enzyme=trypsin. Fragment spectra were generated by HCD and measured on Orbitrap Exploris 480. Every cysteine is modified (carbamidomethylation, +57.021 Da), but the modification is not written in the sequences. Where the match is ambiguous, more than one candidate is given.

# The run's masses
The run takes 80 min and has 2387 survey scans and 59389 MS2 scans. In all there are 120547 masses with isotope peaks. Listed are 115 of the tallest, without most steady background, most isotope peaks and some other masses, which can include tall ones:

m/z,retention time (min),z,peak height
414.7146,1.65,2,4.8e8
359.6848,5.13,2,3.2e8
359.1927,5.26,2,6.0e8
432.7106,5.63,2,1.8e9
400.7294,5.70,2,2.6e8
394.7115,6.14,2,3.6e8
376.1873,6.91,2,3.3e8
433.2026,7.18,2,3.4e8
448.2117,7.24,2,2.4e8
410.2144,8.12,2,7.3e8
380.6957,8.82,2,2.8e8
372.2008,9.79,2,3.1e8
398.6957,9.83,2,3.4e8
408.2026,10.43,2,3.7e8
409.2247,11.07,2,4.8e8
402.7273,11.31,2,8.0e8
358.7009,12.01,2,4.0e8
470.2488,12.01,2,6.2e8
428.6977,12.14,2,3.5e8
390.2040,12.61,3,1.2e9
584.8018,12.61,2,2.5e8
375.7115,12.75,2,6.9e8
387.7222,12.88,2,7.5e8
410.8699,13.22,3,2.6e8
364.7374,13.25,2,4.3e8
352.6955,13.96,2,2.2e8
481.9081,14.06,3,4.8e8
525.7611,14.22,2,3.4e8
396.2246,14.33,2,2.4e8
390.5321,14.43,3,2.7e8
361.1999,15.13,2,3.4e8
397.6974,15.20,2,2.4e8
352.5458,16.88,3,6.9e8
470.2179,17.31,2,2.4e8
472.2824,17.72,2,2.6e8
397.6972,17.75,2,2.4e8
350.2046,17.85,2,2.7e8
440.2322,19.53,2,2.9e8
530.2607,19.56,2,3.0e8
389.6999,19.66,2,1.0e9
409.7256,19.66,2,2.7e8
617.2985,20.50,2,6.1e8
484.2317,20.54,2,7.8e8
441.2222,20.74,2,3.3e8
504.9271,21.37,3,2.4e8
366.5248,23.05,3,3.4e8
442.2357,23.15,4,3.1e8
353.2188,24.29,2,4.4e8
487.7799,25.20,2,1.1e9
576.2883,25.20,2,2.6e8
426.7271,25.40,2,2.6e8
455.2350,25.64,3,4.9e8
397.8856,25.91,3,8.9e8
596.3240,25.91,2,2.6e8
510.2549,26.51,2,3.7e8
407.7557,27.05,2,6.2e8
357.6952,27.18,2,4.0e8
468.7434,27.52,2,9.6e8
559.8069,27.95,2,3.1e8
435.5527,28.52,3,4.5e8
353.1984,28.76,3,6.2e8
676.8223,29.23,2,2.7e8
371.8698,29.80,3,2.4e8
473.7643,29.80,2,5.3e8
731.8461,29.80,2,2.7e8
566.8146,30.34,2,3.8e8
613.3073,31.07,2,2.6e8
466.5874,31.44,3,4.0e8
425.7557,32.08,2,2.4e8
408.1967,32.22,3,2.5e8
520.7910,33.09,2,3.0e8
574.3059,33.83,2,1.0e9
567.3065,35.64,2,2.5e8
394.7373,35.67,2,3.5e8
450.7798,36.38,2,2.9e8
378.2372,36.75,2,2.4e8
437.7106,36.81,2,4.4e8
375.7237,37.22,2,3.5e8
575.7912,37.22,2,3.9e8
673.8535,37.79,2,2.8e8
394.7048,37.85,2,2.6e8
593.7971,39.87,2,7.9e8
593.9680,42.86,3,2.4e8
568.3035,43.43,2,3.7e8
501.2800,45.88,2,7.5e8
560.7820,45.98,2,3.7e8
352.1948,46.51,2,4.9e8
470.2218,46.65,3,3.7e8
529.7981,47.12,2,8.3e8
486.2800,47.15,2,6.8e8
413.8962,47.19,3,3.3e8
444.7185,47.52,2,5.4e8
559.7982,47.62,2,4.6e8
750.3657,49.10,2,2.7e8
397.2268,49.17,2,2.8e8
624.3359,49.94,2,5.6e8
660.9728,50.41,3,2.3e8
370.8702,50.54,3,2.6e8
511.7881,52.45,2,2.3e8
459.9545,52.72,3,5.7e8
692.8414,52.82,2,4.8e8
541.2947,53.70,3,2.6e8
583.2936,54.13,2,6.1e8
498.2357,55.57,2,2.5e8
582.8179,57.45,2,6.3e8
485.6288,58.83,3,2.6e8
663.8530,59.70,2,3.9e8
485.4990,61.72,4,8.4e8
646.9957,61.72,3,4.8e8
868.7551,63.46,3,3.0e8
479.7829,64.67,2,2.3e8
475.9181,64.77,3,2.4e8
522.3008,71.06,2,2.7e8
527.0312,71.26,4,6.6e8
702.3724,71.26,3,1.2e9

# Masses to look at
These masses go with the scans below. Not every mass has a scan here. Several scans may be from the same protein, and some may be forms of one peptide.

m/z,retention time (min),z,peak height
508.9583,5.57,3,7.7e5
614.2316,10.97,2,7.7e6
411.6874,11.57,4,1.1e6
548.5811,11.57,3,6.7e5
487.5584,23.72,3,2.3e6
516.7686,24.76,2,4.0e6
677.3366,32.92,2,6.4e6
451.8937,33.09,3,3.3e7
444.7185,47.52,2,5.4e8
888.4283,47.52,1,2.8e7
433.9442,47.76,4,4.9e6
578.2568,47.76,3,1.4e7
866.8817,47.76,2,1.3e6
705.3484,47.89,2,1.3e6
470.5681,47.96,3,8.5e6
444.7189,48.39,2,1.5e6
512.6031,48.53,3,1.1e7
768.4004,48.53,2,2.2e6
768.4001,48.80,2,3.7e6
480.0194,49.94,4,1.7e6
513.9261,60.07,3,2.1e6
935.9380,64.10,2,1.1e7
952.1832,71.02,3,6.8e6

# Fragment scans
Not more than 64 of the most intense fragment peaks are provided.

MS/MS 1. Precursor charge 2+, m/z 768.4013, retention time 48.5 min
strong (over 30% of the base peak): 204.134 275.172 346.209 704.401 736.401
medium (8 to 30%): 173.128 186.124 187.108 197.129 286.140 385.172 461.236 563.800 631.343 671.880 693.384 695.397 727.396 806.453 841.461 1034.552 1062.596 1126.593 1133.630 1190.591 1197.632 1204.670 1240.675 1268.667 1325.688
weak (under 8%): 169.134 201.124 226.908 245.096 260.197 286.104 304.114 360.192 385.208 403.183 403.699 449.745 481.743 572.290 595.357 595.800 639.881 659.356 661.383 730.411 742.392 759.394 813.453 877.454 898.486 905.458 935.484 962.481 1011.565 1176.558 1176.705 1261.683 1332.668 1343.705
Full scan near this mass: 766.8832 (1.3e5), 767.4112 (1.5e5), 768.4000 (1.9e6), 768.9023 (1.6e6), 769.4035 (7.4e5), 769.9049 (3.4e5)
Peptide: EM(ox)RILM(ox)VGLDAAGK
Match probability: 0.99
Assigned peaks:
186.12,y2-H2O
187.11,y2-NH3
204.13,y2
275.17,y3
286.14,internal GLD
346.21,y4
385.21,internal VGLD
461.24,y5
481.74,b8++
595.36,b5-CH4SO
595.80,b10++
631.34,y7
659.36,b5
730.41,y8
736.40,prec-CH4SO++
742.39,b6-CH4SO
759.39,prec-H2O++
813.45,y9-CH4SO
841.46,b7-CH4SO
877.45,y9
898.49,b8-CH4SO
905.46,b7
962.48,b8
1011.57,b9-CH4SO
1126.59,b10-CH4SO
1190.59,b10
1197.63,b11-CH4SO
1268.67,b12-CH4SO
1325.69,b13-CH4SO
1332.67,b12

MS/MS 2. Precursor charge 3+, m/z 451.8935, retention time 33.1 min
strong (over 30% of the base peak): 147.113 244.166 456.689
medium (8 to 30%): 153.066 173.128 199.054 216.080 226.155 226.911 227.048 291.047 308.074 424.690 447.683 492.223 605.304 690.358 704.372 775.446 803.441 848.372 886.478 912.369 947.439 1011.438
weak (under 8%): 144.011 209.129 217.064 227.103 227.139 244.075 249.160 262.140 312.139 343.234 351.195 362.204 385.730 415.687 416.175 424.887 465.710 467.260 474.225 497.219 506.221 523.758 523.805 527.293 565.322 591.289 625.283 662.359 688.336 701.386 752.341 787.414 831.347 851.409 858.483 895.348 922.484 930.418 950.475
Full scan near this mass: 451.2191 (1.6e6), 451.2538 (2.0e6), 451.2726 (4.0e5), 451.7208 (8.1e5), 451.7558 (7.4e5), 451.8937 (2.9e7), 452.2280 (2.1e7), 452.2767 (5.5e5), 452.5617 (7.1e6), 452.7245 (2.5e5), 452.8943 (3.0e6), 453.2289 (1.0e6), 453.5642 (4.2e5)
Peptide: CM(ox)LYRGDVVPK
Match probability: 0.99
Assigned peaks:
147.11,y1
226.16,y2-H2O
227.14,y2-NH3
244.08,b2-CH4SO
244.17,y2
308.07,b2
343.23,y3
385.73,y7++
447.68,b7-H2O++
456.69,b7++
467.26,y8++
492.22,internal YRGD
497.22,b8-H2O++
506.22,b8++
523.81,y9++
848.37,b7-CH4SO
895.35,b7-NH3
912.37,b7
947.44,b8-CH4SO
1011.44,b8

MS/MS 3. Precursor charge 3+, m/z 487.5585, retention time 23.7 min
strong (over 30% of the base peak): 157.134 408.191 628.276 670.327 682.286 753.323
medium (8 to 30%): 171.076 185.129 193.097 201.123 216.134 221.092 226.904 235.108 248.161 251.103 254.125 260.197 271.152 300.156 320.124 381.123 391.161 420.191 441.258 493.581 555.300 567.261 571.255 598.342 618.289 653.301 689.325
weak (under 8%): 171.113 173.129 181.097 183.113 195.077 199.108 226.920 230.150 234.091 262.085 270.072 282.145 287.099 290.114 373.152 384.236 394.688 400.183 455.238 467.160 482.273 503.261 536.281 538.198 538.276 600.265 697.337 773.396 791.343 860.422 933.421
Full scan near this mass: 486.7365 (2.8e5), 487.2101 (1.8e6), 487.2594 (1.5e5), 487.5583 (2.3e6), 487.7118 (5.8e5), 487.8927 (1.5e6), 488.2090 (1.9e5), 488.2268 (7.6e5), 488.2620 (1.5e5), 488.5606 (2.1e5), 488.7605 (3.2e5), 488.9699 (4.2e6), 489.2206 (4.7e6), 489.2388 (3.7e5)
Peptide: NRIGNDYGYCTK
Match probability: 0.99
Assigned peaks:
171.11,internal IG
193.10,internal YG-CO
221.09,internal YG
230.15,y2-H2O
234.09,internal CT-CO
248.16,y2
254.13,b2-NH3
262.09,internal CT
271.15,b2
287.10,internal GND
381.12,internal GYC
384.24,b3
391.16,y3-NH3
400.18,internal IGND
408.19,y3
441.26,b4
538.28,b5-NH3
555.30,b5
571.26,y4
628.28,y5
653.30,b6-NH3
670.33,b6
791.34,y6

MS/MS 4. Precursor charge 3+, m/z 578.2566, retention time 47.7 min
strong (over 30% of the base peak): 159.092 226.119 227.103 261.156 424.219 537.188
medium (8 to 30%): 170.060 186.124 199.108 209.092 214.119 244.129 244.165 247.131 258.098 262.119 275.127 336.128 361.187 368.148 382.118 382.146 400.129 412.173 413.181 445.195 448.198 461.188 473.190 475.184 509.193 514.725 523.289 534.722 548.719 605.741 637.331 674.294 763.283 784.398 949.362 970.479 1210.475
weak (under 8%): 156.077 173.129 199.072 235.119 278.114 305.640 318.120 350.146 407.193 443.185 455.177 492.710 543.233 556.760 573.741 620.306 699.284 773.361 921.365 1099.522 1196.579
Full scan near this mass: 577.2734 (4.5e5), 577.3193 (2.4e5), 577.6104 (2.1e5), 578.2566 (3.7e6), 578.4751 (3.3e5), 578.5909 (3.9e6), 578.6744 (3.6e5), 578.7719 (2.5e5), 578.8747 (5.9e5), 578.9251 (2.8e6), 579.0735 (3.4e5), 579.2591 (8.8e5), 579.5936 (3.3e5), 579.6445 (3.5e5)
Peptide: M(ox)N(deam)HHPEWFNVYNK
Match probability: 0.95
Assigned peaks:
159.09,imm W
186.12,internal NV-CO
199.07,b2-CH4SO
199.11,internal PE-CO
209.09,internal PE-H2O
214.12,internal NV
227.10,internal PE
235.12,internal HP
244.13,y2-NH3
247.13,internal HH-CO
261.16,y2
262.12,internal FN
275.13,internal HH
278.11,internal YN
336.13,b3-CH4SO
361.19,internal FNV
382.12,b3-H2O
382.15,b6++
400.13,b3
407.19,y3-NH3
413.18,internal PEW
424.22,y3
448.20,internal WFN
473.19,b4-CH4SO
475.18,b7++
509.19,a4
523.29,y4
537.19,b4
548.72,b8++
605.74,b9++
620.31,y5-NH3
637.33,y5
674.29,internal PEWFN
699.28,b6-CH4SO
763.28,b6
773.36,internal PEWFNV
784.40,y6
921.37,a7
949.36,b7
970.48,y7
1099.52,y8
1196.58,y9
1210.48,b9

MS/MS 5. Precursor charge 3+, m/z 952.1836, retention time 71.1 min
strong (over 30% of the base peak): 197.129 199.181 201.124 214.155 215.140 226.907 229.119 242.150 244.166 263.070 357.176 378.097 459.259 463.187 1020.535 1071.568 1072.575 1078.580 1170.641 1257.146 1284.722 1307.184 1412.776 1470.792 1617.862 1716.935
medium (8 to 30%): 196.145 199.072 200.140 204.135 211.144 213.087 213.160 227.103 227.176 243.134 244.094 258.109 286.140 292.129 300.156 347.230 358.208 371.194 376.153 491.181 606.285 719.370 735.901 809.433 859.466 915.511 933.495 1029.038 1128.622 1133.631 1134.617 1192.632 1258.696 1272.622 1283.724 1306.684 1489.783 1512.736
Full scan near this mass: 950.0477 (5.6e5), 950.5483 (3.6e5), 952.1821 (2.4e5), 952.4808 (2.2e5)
Peptide: VNLLSFTGSTQVGKQVGLMVQERFGR with an M+3 precursor
Match probability: 0.55
Assigned peaks:
915.51,b18++
1020.54,b10
1192.63,y10
1716.94,b17

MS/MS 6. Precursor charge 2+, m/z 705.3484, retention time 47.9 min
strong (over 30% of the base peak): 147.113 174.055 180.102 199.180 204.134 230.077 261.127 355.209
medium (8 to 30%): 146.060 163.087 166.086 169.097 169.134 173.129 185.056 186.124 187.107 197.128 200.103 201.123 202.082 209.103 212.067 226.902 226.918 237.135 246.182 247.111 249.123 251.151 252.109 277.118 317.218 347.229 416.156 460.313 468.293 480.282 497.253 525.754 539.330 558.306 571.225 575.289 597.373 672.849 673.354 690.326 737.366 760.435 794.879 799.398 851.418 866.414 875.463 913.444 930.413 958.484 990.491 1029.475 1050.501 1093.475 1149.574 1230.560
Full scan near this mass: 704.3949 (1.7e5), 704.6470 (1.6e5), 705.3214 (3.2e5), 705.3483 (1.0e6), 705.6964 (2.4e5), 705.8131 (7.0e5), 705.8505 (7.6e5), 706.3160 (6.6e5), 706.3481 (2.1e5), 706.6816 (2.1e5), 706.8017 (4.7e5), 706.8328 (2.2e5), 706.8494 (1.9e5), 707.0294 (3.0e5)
Peptide: LM(ox)VHNW(kyn)EYLGK
Match probability: 0.90
Assigned peaks:
147.11,y1
186.12,y2-H2O
187.11,y2-NH3
197.13,b2-CH4SO
204.13,y2
261.13,b2
317.22,y3
480.28,y4
497.25,b4
525.75,y8++
571.23,internal HNW(kyn)E
575.29,y9++
799.40,y6
866.41,b7-CH4SO
913.44,y7
930.41,b7
1029.48,b8-CH4SO
1050.50,y8
1093.48,b8
1149.57,y9

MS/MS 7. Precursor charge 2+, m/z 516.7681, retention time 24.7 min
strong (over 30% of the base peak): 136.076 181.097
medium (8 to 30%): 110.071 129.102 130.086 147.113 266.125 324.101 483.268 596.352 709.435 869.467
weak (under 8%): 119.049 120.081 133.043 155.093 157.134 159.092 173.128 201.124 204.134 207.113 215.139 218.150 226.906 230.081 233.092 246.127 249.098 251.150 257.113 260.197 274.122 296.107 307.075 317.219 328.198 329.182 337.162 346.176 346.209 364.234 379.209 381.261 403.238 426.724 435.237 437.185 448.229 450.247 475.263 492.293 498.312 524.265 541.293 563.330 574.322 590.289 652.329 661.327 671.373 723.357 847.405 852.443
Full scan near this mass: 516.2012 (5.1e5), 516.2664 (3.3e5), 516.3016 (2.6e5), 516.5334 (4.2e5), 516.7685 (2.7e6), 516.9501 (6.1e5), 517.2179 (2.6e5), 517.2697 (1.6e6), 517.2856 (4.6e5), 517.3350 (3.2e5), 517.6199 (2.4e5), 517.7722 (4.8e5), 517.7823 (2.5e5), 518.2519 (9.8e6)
Peptide: YCLLHQAK
Match probability: 0.99
Assigned peaks:
110.07,imm H
129.10,y1-H2O
130.09,y1-NH3
133.04,imm C(cam)
136.08,imm Y
147.11,y1
201.12,y2-NH3
218.15,y2
246.13,internal CL-CO
251.15,internal LH
266.13,internal HQ
274.12,internal CL
296.11,a2
324.10,b2
328.20,y3-H2O
329.18,y3-NH3
337.16,internal HQA
346.21,y3
364.23,internal LLH
379.21,internal LHQ
426.72,y7-NH3++
435.24,y7++
437.19,b3
450.25,internal LHQA
483.27,y4
492.29,internal LLHQ
524.27,internal CLLH
596.35,y5
709.44,y6
852.44,y7-NH3
869.47,y7

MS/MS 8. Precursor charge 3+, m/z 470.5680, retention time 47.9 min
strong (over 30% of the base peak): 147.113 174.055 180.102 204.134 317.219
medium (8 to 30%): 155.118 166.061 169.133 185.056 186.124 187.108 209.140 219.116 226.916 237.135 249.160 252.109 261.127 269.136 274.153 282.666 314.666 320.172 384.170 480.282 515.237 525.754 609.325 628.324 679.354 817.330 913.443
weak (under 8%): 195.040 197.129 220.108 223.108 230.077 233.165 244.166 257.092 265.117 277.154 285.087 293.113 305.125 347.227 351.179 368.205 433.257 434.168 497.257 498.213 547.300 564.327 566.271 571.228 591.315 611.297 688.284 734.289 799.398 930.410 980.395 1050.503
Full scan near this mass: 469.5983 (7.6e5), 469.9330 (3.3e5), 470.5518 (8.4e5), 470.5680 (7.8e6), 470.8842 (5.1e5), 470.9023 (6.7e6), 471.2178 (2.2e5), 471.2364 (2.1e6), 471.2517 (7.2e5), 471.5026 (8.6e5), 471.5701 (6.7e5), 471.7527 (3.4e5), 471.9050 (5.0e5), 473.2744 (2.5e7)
The same neutral mass as scan 6, at another charge and at about the same time. The peaks in common include scan 6's y1, y2, y3, y4, y6, y7, y8 and y8++.
Peptide: LM(ox)VHNW(kyn)EYLGK
Match probability: 0.90
Assigned peaks:
147.11,y1
186.12,y2-H2O
187.11,y2-NH3
197.13,b2-CH4SO
204.13,y2
209.14,internal VH-CO
237.14,internal VH
249.16,internal YL-CO
252.11,internal HN
261.13,b2
265.12,internal EY-CO
277.15,internal YL
293.11,internal EY
305.13,internal NW(kyn)
317.22,y3
351.18,internal VHN
384.17,internal M(ox)VH
433.26,b4-CH4SO
434.17,internal NW(kyn)E
480.28,y4
497.26,b4
498.21,internal M(ox)VHN
525.75,y8++
547.30,b5-CH4SO
571.23,internal HNW(kyn)E
591.32,y5-H2O
609.33,y5
611.30,b5
799.40,y6
913.44,y7
930.41,b7
1050.50,y8

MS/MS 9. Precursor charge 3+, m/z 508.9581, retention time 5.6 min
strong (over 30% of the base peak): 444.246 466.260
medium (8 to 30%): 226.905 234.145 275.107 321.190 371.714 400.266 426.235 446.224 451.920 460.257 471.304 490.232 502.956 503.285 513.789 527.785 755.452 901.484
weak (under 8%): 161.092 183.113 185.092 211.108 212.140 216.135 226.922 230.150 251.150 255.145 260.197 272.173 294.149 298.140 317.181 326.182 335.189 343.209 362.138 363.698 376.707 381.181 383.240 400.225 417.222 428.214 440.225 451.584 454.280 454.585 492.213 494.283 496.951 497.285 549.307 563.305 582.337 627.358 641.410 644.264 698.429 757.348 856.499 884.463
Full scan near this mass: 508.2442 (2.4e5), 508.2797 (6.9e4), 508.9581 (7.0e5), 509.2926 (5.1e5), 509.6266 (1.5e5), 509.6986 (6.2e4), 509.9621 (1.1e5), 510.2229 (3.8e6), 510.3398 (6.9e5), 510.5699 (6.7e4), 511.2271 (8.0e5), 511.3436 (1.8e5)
Peptide: no reliable match

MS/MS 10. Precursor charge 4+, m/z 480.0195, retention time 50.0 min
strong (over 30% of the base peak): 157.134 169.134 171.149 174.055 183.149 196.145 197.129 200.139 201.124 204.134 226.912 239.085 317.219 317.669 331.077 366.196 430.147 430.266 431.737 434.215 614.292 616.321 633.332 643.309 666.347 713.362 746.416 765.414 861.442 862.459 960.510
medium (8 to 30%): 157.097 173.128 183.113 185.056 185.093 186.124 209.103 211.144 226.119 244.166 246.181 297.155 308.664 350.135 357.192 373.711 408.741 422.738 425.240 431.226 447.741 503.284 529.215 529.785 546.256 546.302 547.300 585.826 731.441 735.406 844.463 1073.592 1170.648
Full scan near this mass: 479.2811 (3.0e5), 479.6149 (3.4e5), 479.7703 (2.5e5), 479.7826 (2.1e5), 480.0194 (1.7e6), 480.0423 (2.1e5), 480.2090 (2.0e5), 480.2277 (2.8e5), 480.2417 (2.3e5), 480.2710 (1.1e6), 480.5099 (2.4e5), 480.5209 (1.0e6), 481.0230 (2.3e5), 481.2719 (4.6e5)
Peptide: unknown

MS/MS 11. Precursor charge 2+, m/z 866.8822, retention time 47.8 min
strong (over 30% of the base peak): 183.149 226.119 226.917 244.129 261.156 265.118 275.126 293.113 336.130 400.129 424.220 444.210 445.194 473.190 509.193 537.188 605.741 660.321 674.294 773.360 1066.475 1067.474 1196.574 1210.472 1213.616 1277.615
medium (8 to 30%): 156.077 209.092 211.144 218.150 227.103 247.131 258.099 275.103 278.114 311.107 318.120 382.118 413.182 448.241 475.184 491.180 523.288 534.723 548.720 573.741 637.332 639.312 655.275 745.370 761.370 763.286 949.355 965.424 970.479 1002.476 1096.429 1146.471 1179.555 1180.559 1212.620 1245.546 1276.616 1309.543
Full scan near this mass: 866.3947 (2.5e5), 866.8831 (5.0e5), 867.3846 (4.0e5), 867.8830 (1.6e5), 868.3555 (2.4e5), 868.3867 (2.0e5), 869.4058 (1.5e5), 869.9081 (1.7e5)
The same neutral mass as scan 4, in a different charge state and at about the same time. The peaks in common include that scan's b9, b9++, y2, y3, y4, y5, y7 and y9.
Peptide: M(ox)N(deam)HHPEWFNVYNK
Match probability: 0.85
Alternative assignments: MN(deam)H(ox)HPEWFNVYNK (prob. 0.10)
Assigned peaks (top candidate):
244.13,y2-NH3
261.16,y2
336.13,b3-CH4SO
382.12,b3-H2O
400.13,b3
413.18,internal PEW
424.22,y3
473.19,b4-CH4SO
475.18,b7++
509.19,a4
523.29,y4
537.19,b4
548.72,b8++
605.74,b9++
637.33,y5
655.28,b10++
674.29,internal PEWFN
763.29,b6
773.36,internal PEWFNV
949.36,b7
970.48,y7
1096.43,b8
1146.47,b9-CH4SO
1179.56,y9-NH3
1180.56,y9-NH3 iso1
1196.57,y9
1210.47,b9
1245.55,b10-CH4SO
1309.54,b10

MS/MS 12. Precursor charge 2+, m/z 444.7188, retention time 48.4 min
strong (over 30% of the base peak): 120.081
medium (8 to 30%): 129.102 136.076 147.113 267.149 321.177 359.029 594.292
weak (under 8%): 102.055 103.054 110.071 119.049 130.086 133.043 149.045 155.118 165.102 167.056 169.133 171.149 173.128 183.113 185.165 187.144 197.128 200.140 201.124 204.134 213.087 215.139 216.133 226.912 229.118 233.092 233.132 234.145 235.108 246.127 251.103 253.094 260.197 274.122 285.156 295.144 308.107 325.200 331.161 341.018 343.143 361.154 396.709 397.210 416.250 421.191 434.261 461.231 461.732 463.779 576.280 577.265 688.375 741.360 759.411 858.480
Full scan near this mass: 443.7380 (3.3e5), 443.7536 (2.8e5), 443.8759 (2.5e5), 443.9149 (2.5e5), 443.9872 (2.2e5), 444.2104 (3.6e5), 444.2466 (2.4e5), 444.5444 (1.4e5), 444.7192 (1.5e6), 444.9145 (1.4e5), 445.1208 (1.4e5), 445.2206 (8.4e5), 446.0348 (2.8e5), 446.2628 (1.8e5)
Peptide: FFCLSSK
Match probability: 0.99
Assigned peaks:
120.08,imm F
129.10,y1-H2O
130.09,y1-NH3
133.04,imm C(cam)
147.11,y1
173.13,internal LS-CO
183.11,internal LS-H2O
201.12,internal LS
216.13,y2-H2O
234.15,y2
246.13,internal CL-CO
267.15,a2
274.12,internal CL
295.14,b2
308.11,internal FC
321.18,y3
343.14,internal CLS-H2O
361.15,internal CLS
416.25,y4-H2O
421.19,internal FCL
434.26,y4
576.28,y5-H2O
577.27,y5-NH3
594.29,y5
741.36,y6

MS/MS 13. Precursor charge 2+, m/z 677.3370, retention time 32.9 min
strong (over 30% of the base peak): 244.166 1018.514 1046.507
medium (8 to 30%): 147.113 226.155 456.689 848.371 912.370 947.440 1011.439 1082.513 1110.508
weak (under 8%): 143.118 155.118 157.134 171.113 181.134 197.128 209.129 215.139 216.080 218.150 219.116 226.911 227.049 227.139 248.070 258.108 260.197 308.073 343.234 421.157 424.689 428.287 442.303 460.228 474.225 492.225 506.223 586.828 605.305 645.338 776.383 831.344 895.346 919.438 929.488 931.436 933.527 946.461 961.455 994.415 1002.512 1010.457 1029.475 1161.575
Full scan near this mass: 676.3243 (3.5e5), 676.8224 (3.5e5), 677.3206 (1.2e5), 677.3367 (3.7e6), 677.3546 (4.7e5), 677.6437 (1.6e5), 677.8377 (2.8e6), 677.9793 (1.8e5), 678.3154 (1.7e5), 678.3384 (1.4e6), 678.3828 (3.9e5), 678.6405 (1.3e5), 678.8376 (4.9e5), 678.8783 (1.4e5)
The same neutral mass as scan 2, at another charge and at about the same time. Recurring here: that scan's b2, b7, b7++, b8, b8++, y1, y2 and y3.
Peptide: CM(ox)LYRGDVVPK
Match probability: 0.99
Assigned peaks:
147.11,y1
197.13,internal VP
226.16,y2-H2O
227.14,y2-NH3
244.17,y2
308.07,b2
343.23,y3
421.16,b3
442.30,y4
456.69,b7++
506.22,b8++
645.34,prec-CH4SO++
848.37,b7-CH4SO
895.35,b7-NH3
912.37,b7
947.44,b8-CH4SO
994.42,b8-NH3
1011.44,b8
1046.51,b9-CH4SO
1082.51,a9
1110.51,b9

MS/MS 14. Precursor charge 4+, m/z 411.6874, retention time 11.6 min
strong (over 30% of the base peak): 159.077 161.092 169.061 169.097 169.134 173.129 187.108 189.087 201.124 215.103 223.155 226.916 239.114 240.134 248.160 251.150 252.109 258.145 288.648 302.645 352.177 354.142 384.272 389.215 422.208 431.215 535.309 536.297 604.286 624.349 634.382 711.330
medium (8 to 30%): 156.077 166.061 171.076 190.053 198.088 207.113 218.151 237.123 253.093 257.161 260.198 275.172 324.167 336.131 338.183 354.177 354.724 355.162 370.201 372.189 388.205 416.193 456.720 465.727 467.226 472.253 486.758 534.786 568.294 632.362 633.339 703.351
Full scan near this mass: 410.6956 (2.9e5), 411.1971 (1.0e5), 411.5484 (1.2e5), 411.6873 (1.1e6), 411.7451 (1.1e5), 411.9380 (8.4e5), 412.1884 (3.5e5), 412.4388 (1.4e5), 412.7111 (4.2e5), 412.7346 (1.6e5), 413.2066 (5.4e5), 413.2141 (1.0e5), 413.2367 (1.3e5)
Peptide: VDTHIHASSCM(ox)NQK
Match probability: 0.90
Assigned peaks:
187.11,a2
215.10,b2
257.16,y2-H2O
258.15,y2-NH3
275.17,y2
352.18,b6++
372.19,y3-NH3
389.22,y3
422.21,b8-H2O++
431.22,b8++
465.73,b9-H2O++
472.25,y4-CH4SO
703.35,b6

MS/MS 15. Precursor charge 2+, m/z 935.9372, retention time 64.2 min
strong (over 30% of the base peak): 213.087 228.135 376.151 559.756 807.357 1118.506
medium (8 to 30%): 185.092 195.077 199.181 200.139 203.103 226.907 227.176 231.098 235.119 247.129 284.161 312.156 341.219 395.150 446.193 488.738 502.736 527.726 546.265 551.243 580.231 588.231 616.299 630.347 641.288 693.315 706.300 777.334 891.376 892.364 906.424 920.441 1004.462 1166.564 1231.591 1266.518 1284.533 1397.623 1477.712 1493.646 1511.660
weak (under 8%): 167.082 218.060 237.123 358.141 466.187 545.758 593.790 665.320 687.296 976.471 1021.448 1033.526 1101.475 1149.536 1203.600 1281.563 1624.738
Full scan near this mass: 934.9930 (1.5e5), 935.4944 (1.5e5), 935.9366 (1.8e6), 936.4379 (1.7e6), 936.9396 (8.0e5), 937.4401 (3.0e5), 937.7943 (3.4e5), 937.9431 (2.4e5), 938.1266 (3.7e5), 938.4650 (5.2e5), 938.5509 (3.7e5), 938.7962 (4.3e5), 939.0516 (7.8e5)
Peptide: ETYPDVPHCANINILD
Match probability: 0.45
Alternative assignments: ETYPDVPHCANINLLD (prob. 0.45)
Assigned peaks (top candidate):
203.10,a2
213.09,b2-H2O
231.10,b2
247.13,y2
312.16,internal PDV
341.22,internal INI
376.15,b3-H2O
395.15,internal PHC
466.19,internal PHCA
546.27,internal PDVPH
580.23,internal PHCAN
588.23,b5-H2O
687.30,b6-H2O
693.32,internal PHCANI
706.30,internal PDVPHC
1149.54,y10-NH3
1166.56,y10
1266.52,b11-H2O
1284.53,b11
1397.62,b12
1477.71,y13
1493.65,b13-H2O
1511.66,b13
1624.74,b14

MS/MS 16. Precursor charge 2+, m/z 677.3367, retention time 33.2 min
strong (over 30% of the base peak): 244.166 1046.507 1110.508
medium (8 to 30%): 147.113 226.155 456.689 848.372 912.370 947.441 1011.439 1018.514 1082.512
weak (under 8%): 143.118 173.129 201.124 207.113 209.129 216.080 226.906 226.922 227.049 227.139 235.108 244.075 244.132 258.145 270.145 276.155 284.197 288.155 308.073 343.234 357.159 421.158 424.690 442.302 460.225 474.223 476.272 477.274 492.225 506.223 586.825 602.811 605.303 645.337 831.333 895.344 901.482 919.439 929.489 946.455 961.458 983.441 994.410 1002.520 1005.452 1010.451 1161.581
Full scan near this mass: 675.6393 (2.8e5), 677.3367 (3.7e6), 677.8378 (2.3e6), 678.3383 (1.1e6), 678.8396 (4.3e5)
The same neutral mass as scan 2, in a different charge state and at about the same time. Shared peaks include scan 2's b2, b7, b7++, b8, b8++, y1, y2 and y3.
Peptide: CM(ox)LYRGDVVPK
Match probability: 0.99
Assigned peaks:
147.11,y1
226.16,y2-H2O
227.14,y2-NH3
244.08,b2-CH4SO
244.17,y2
308.07,b2
343.23,y3
357.16,b3-CH4SO
421.16,b3
442.30,y4
456.69,b7++
506.22,b8++
645.34,prec-CH4SO++
848.37,b7-CH4SO
895.34,b7-NH3
912.37,b7
947.44,b8-CH4SO
983.44,a8
994.41,b8-NH3
1011.44,b8
1046.51,b9-CH4SO
1082.51,a9
1110.51,b9

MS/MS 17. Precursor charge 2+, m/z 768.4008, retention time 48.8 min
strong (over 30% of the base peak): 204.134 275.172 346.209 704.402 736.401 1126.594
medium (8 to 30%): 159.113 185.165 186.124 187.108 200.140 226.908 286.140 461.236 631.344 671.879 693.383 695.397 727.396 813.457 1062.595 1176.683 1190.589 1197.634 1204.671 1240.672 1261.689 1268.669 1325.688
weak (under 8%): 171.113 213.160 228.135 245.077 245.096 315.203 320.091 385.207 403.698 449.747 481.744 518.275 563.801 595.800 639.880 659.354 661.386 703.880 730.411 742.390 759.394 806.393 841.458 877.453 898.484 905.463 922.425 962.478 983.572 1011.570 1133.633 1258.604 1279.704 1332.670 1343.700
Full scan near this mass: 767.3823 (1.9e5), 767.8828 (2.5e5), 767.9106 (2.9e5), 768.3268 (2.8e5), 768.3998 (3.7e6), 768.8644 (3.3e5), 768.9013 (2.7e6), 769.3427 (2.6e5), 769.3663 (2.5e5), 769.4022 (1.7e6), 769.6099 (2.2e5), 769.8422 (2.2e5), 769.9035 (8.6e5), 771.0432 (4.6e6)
The same precursor as scan 1 and at about the same time. Shared peaks include scan 1's b12, y2, y3, y4, y5, y7, y8 and y9.
Peptide: EM(ox)RILM(ox)VGLDAAGK
Match probability: 0.99
Assigned peaks:
186.12,y2-H2O
187.11,y2-NH3
204.13,y2
275.17,y3
286.14,internal GLD
346.21,y4
385.21,internal VGLD
461.24,y5
481.74,b8++
595.80,b10++
631.34,y7
659.35,b5
671.88,y13-CH4SO++
703.88,y13++
730.41,y8
736.40,prec-CH4SO++
742.39,b6-CH4SO
759.39,prec-H2O++
806.39,b6
841.46,b7-CH4SO
877.45,y9
898.48,b8-CH4SO
905.46,b7
962.48,b8
1011.57,b9-CH4SO
1126.59,b10-CH4SO
1190.59,b10
1197.63,b11-CH4SO
1268.67,b12-CH4SO
1325.69,b13-CH4SO
1332.67,b12

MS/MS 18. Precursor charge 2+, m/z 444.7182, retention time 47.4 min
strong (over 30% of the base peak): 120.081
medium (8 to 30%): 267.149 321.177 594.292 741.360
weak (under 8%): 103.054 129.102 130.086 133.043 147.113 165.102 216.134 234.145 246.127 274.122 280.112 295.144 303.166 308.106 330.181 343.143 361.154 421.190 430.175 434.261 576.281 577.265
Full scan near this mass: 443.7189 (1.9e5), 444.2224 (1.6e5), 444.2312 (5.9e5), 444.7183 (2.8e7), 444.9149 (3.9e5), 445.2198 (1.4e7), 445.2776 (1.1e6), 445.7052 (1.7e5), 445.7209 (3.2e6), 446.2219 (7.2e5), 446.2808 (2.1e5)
Same precursor as scan 12. Recurring here: that scan's b2, y1, y2, y3, y4, y5 and y6.
Peptide: FFCLSSK
Match probability: 0.99
Assigned peaks:
120.08,imm F
129.10,y1-H2O
130.09,y1-NH3
133.04,imm C(cam)
147.11,y1
216.13,y2-H2O
234.15,y2
246.13,internal CL-CO
267.15,a2
274.12,internal CL
280.11,internal FC-CO
295.14,b2
303.17,y3-H2O
308.11,internal FC
321.18,y3
343.14,internal CLS-H2O
361.15,internal CLS
421.19,internal FCL
434.26,y4
576.28,y5-H2O
577.27,y5-NH3
594.29,y5
741.36,y6

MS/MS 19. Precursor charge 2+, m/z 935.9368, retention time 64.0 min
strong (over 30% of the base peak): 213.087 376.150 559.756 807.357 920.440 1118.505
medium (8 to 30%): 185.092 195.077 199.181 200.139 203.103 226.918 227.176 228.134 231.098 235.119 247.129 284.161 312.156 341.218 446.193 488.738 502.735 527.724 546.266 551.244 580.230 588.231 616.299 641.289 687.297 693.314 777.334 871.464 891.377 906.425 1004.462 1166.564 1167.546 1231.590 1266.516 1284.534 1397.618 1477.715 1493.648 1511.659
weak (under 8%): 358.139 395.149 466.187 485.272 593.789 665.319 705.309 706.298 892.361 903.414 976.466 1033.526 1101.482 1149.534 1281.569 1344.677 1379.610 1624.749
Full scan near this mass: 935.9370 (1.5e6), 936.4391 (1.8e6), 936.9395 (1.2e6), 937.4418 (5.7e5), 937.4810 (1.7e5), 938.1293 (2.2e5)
Peptide: ETYPDVPHCANINILD
Match probability: 0.45
Alternative assignments: ETYPDVPHCANINLLD (prob. 0.45)
Assigned peaks (top candidate):
203.10,a2
213.09,b2-H2O
231.10,b2
247.13,y2
312.16,internal PDV
341.22,internal INI
376.15,b3-H2O
395.15,internal PHC
466.19,internal PHCA
546.27,internal PDVPH
580.23,internal PHCAN
588.23,b5-H2O
687.30,b6-H2O
693.31,internal PHCANI
705.31,b6
706.30,internal PDVPHC
1149.53,y10-NH3
1166.56,y10
1266.52,b11-H2O
1284.53,b11
1379.61,b12-H2O
1397.62,b12
1477.72,y13
1493.65,b13-H2O
1511.66,b13
1624.75,b14

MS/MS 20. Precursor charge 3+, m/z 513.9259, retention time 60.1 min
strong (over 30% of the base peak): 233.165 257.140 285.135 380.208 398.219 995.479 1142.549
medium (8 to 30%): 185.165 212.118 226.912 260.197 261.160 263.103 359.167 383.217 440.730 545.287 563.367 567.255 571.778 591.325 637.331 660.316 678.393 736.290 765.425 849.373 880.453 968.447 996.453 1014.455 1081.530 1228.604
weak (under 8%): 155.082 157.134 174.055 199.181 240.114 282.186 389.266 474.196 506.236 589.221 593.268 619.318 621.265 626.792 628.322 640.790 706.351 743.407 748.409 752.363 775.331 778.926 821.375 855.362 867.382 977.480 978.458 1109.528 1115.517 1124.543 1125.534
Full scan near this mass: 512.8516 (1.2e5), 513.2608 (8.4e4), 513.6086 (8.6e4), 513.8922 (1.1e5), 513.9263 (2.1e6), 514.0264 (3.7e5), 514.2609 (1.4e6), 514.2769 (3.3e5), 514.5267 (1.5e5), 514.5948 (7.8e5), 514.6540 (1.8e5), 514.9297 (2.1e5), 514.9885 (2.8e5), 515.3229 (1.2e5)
Peptide: RAVSMDN(deam)N(deam)SKFLR
Match probability: 0.50
Assigned peaks:
282.19,y4++
383.22,y6++
440.73,y7++
545.29,b5
563.37,y4
626.79,b11++
660.32,b6
765.43,y6
880.45,y7
978.46,y8-NH3
995.48,y8

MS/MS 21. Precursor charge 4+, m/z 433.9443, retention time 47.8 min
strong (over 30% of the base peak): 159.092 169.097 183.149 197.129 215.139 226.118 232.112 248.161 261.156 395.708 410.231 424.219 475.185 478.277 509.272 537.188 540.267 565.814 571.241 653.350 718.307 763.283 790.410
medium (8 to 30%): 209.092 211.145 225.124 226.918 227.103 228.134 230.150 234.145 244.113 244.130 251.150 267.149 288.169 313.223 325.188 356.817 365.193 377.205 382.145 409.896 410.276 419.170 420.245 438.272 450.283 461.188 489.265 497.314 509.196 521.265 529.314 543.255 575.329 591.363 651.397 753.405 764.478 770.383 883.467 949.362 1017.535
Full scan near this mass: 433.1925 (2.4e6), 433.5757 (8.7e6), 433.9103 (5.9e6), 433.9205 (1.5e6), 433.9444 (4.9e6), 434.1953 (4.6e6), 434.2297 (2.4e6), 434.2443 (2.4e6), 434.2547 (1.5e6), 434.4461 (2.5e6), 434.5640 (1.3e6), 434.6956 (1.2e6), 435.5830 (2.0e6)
The same neutral mass as scan 4, in a different charge state and at about the same time. Shared peaks include that scan's b4, b6, b6++, b7, b7++, y2 and y3.
Peptide: M(ox)N(deam)HHPEWFNVYNK
Match probability: 0.50
Alternative assignments: MN(deam)H(ox)HPEWFNVYNK (prob. 0.05); MN(deam)HH(ox)PEWFNVYNK (prob. 0.05)
Assigned peaks (top candidate):
159.09,imm W
244.13,y2-NH3
261.16,y2
382.15,b6++
424.22,y3
475.19,b7++
509.20,a4
537.19,b4
763.28,b6
949.36,b7

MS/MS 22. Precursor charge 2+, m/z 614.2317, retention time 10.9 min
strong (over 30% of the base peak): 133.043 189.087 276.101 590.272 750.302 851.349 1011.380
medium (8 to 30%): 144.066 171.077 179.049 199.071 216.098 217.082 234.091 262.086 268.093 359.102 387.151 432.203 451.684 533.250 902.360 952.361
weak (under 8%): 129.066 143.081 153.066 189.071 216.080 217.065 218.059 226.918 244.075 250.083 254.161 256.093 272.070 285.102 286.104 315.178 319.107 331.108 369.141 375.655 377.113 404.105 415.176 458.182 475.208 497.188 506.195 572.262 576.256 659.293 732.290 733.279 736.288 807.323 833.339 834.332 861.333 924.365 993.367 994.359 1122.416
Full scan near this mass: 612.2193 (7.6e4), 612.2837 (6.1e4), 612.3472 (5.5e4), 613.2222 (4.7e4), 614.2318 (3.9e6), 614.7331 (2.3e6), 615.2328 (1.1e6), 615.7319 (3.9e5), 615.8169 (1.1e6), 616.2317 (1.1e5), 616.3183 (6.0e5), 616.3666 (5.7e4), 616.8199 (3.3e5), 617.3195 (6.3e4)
Peptide: DTCTCGTRPC
Match probability: 0.99
Assigned peaks:
133.04,imm C(cam)
179.05,y1
189.09,a2
199.07,b2-H2O
217.08,b2
218.06,internal CG
234.09,internal TC-CO
244.08,internal TC-H2O
254.16,internal RP
262.09,internal TC
276.10,y2
315.18,internal GTR
319.11,internal TCG
359.10,b3-H2O
375.66,y6++
377.11,b3
415.18,y3-NH3
432.20,y3
475.21,internal CGTR
497.19,y8-H2O++
506.20,y8++
533.25,y4
572.26,y5-H2O
590.27,y5
732.29,y6-H2O
733.28,y6-NH3
750.30,y6
833.34,y7-H2O
851.35,y7
924.37,a8
952.36,b8
993.37,y8-H2O
994.36,y8-NH3
1011.38,y8

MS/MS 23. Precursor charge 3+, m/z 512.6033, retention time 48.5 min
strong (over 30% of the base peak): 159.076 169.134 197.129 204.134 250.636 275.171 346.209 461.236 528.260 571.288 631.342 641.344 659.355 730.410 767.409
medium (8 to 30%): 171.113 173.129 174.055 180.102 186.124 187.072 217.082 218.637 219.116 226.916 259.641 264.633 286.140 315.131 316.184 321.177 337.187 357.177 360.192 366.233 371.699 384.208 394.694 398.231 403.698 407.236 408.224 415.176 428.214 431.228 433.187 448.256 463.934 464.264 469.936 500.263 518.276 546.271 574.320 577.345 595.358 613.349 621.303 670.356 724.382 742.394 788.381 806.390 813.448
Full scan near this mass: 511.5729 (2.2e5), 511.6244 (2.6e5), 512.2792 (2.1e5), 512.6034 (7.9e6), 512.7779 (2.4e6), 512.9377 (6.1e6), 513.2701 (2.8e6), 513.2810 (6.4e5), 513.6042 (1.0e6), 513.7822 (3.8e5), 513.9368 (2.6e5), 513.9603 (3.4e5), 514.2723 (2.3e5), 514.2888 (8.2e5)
The same neutral mass as scan 1, at another charge and at about the same time. Shared peaks include that scan's b5, y2, y3, y4, y5, y7 and y8.
Peptide: EM(ox)RILM(ox)VGLDAAGK
Match probability: 0.99
Assigned peaks:
159.08,internal DA-CO
171.11,internal GL
186.12,y2-H2O
187.07,internal DA
204.13,y2
264.63,b4-H2O++
275.17,y3
286.14,internal GLD
315.13,internal DAAG
321.18,b5-H2O++
346.21,y4
357.18,internal GLDA
394.69,b6-H2O++
403.70,b6++
415.18,b3-H2O
433.19,b3
461.24,y5
518.28,a4
528.26,b4-H2O
546.27,b4
574.32,y6
595.36,b5-CH4SO
631.34,y7
641.34,b5-H2O
659.36,b5
730.41,y8
742.39,b6-CH4SO
788.38,b6-H2O
806.39,b6
813.45,y9-CH4SO

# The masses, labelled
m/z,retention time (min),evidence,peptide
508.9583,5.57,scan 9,unlabelled
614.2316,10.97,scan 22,DTCTCGTRPC
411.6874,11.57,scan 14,VDTHIHASSCM(ox)NQK
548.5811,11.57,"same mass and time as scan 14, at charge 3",VDTHIHASSCM(ox)NQK
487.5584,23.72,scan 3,NRIGNDYGYCTK
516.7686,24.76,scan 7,YCLLHQAK
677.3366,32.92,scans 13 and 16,CM(ox)LYRGDVVPK
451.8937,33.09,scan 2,CM(ox)LYRGDVVPK
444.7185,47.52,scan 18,FFCLSSK
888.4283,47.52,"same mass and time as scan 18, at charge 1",FFCLSSK
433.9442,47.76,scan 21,M(ox)N(deam)HHPEWFNVYNK (uncertain)
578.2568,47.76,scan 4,M(ox)N(deam)HHPEWFNVYNK
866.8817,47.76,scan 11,M(ox)N(deam)HHPEWFNVYNK (site uncertain)
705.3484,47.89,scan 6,LM(ox)VHNW(kyn)EYLGK
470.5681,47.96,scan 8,LM(ox)VHNW(kyn)EYLGK
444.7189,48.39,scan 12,FFCLSSK
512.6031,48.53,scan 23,EM(ox)RILM(ox)VGLDAAGK
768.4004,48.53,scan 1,EM(ox)RILM(ox)VGLDAAGK
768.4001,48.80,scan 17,EM(ox)RILM(ox)VGLDAAGK
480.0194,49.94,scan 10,unlabelled
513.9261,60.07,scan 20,RAVSMDN(deam)N(deam)SKFLR (uncertain)
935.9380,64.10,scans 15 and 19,ETYPDVPHCANINILD (I or L uncertain)
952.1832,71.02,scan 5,VNLLSFTGSTQVGKQVGLMVQERFGR with an M+3 precursor (uncertain)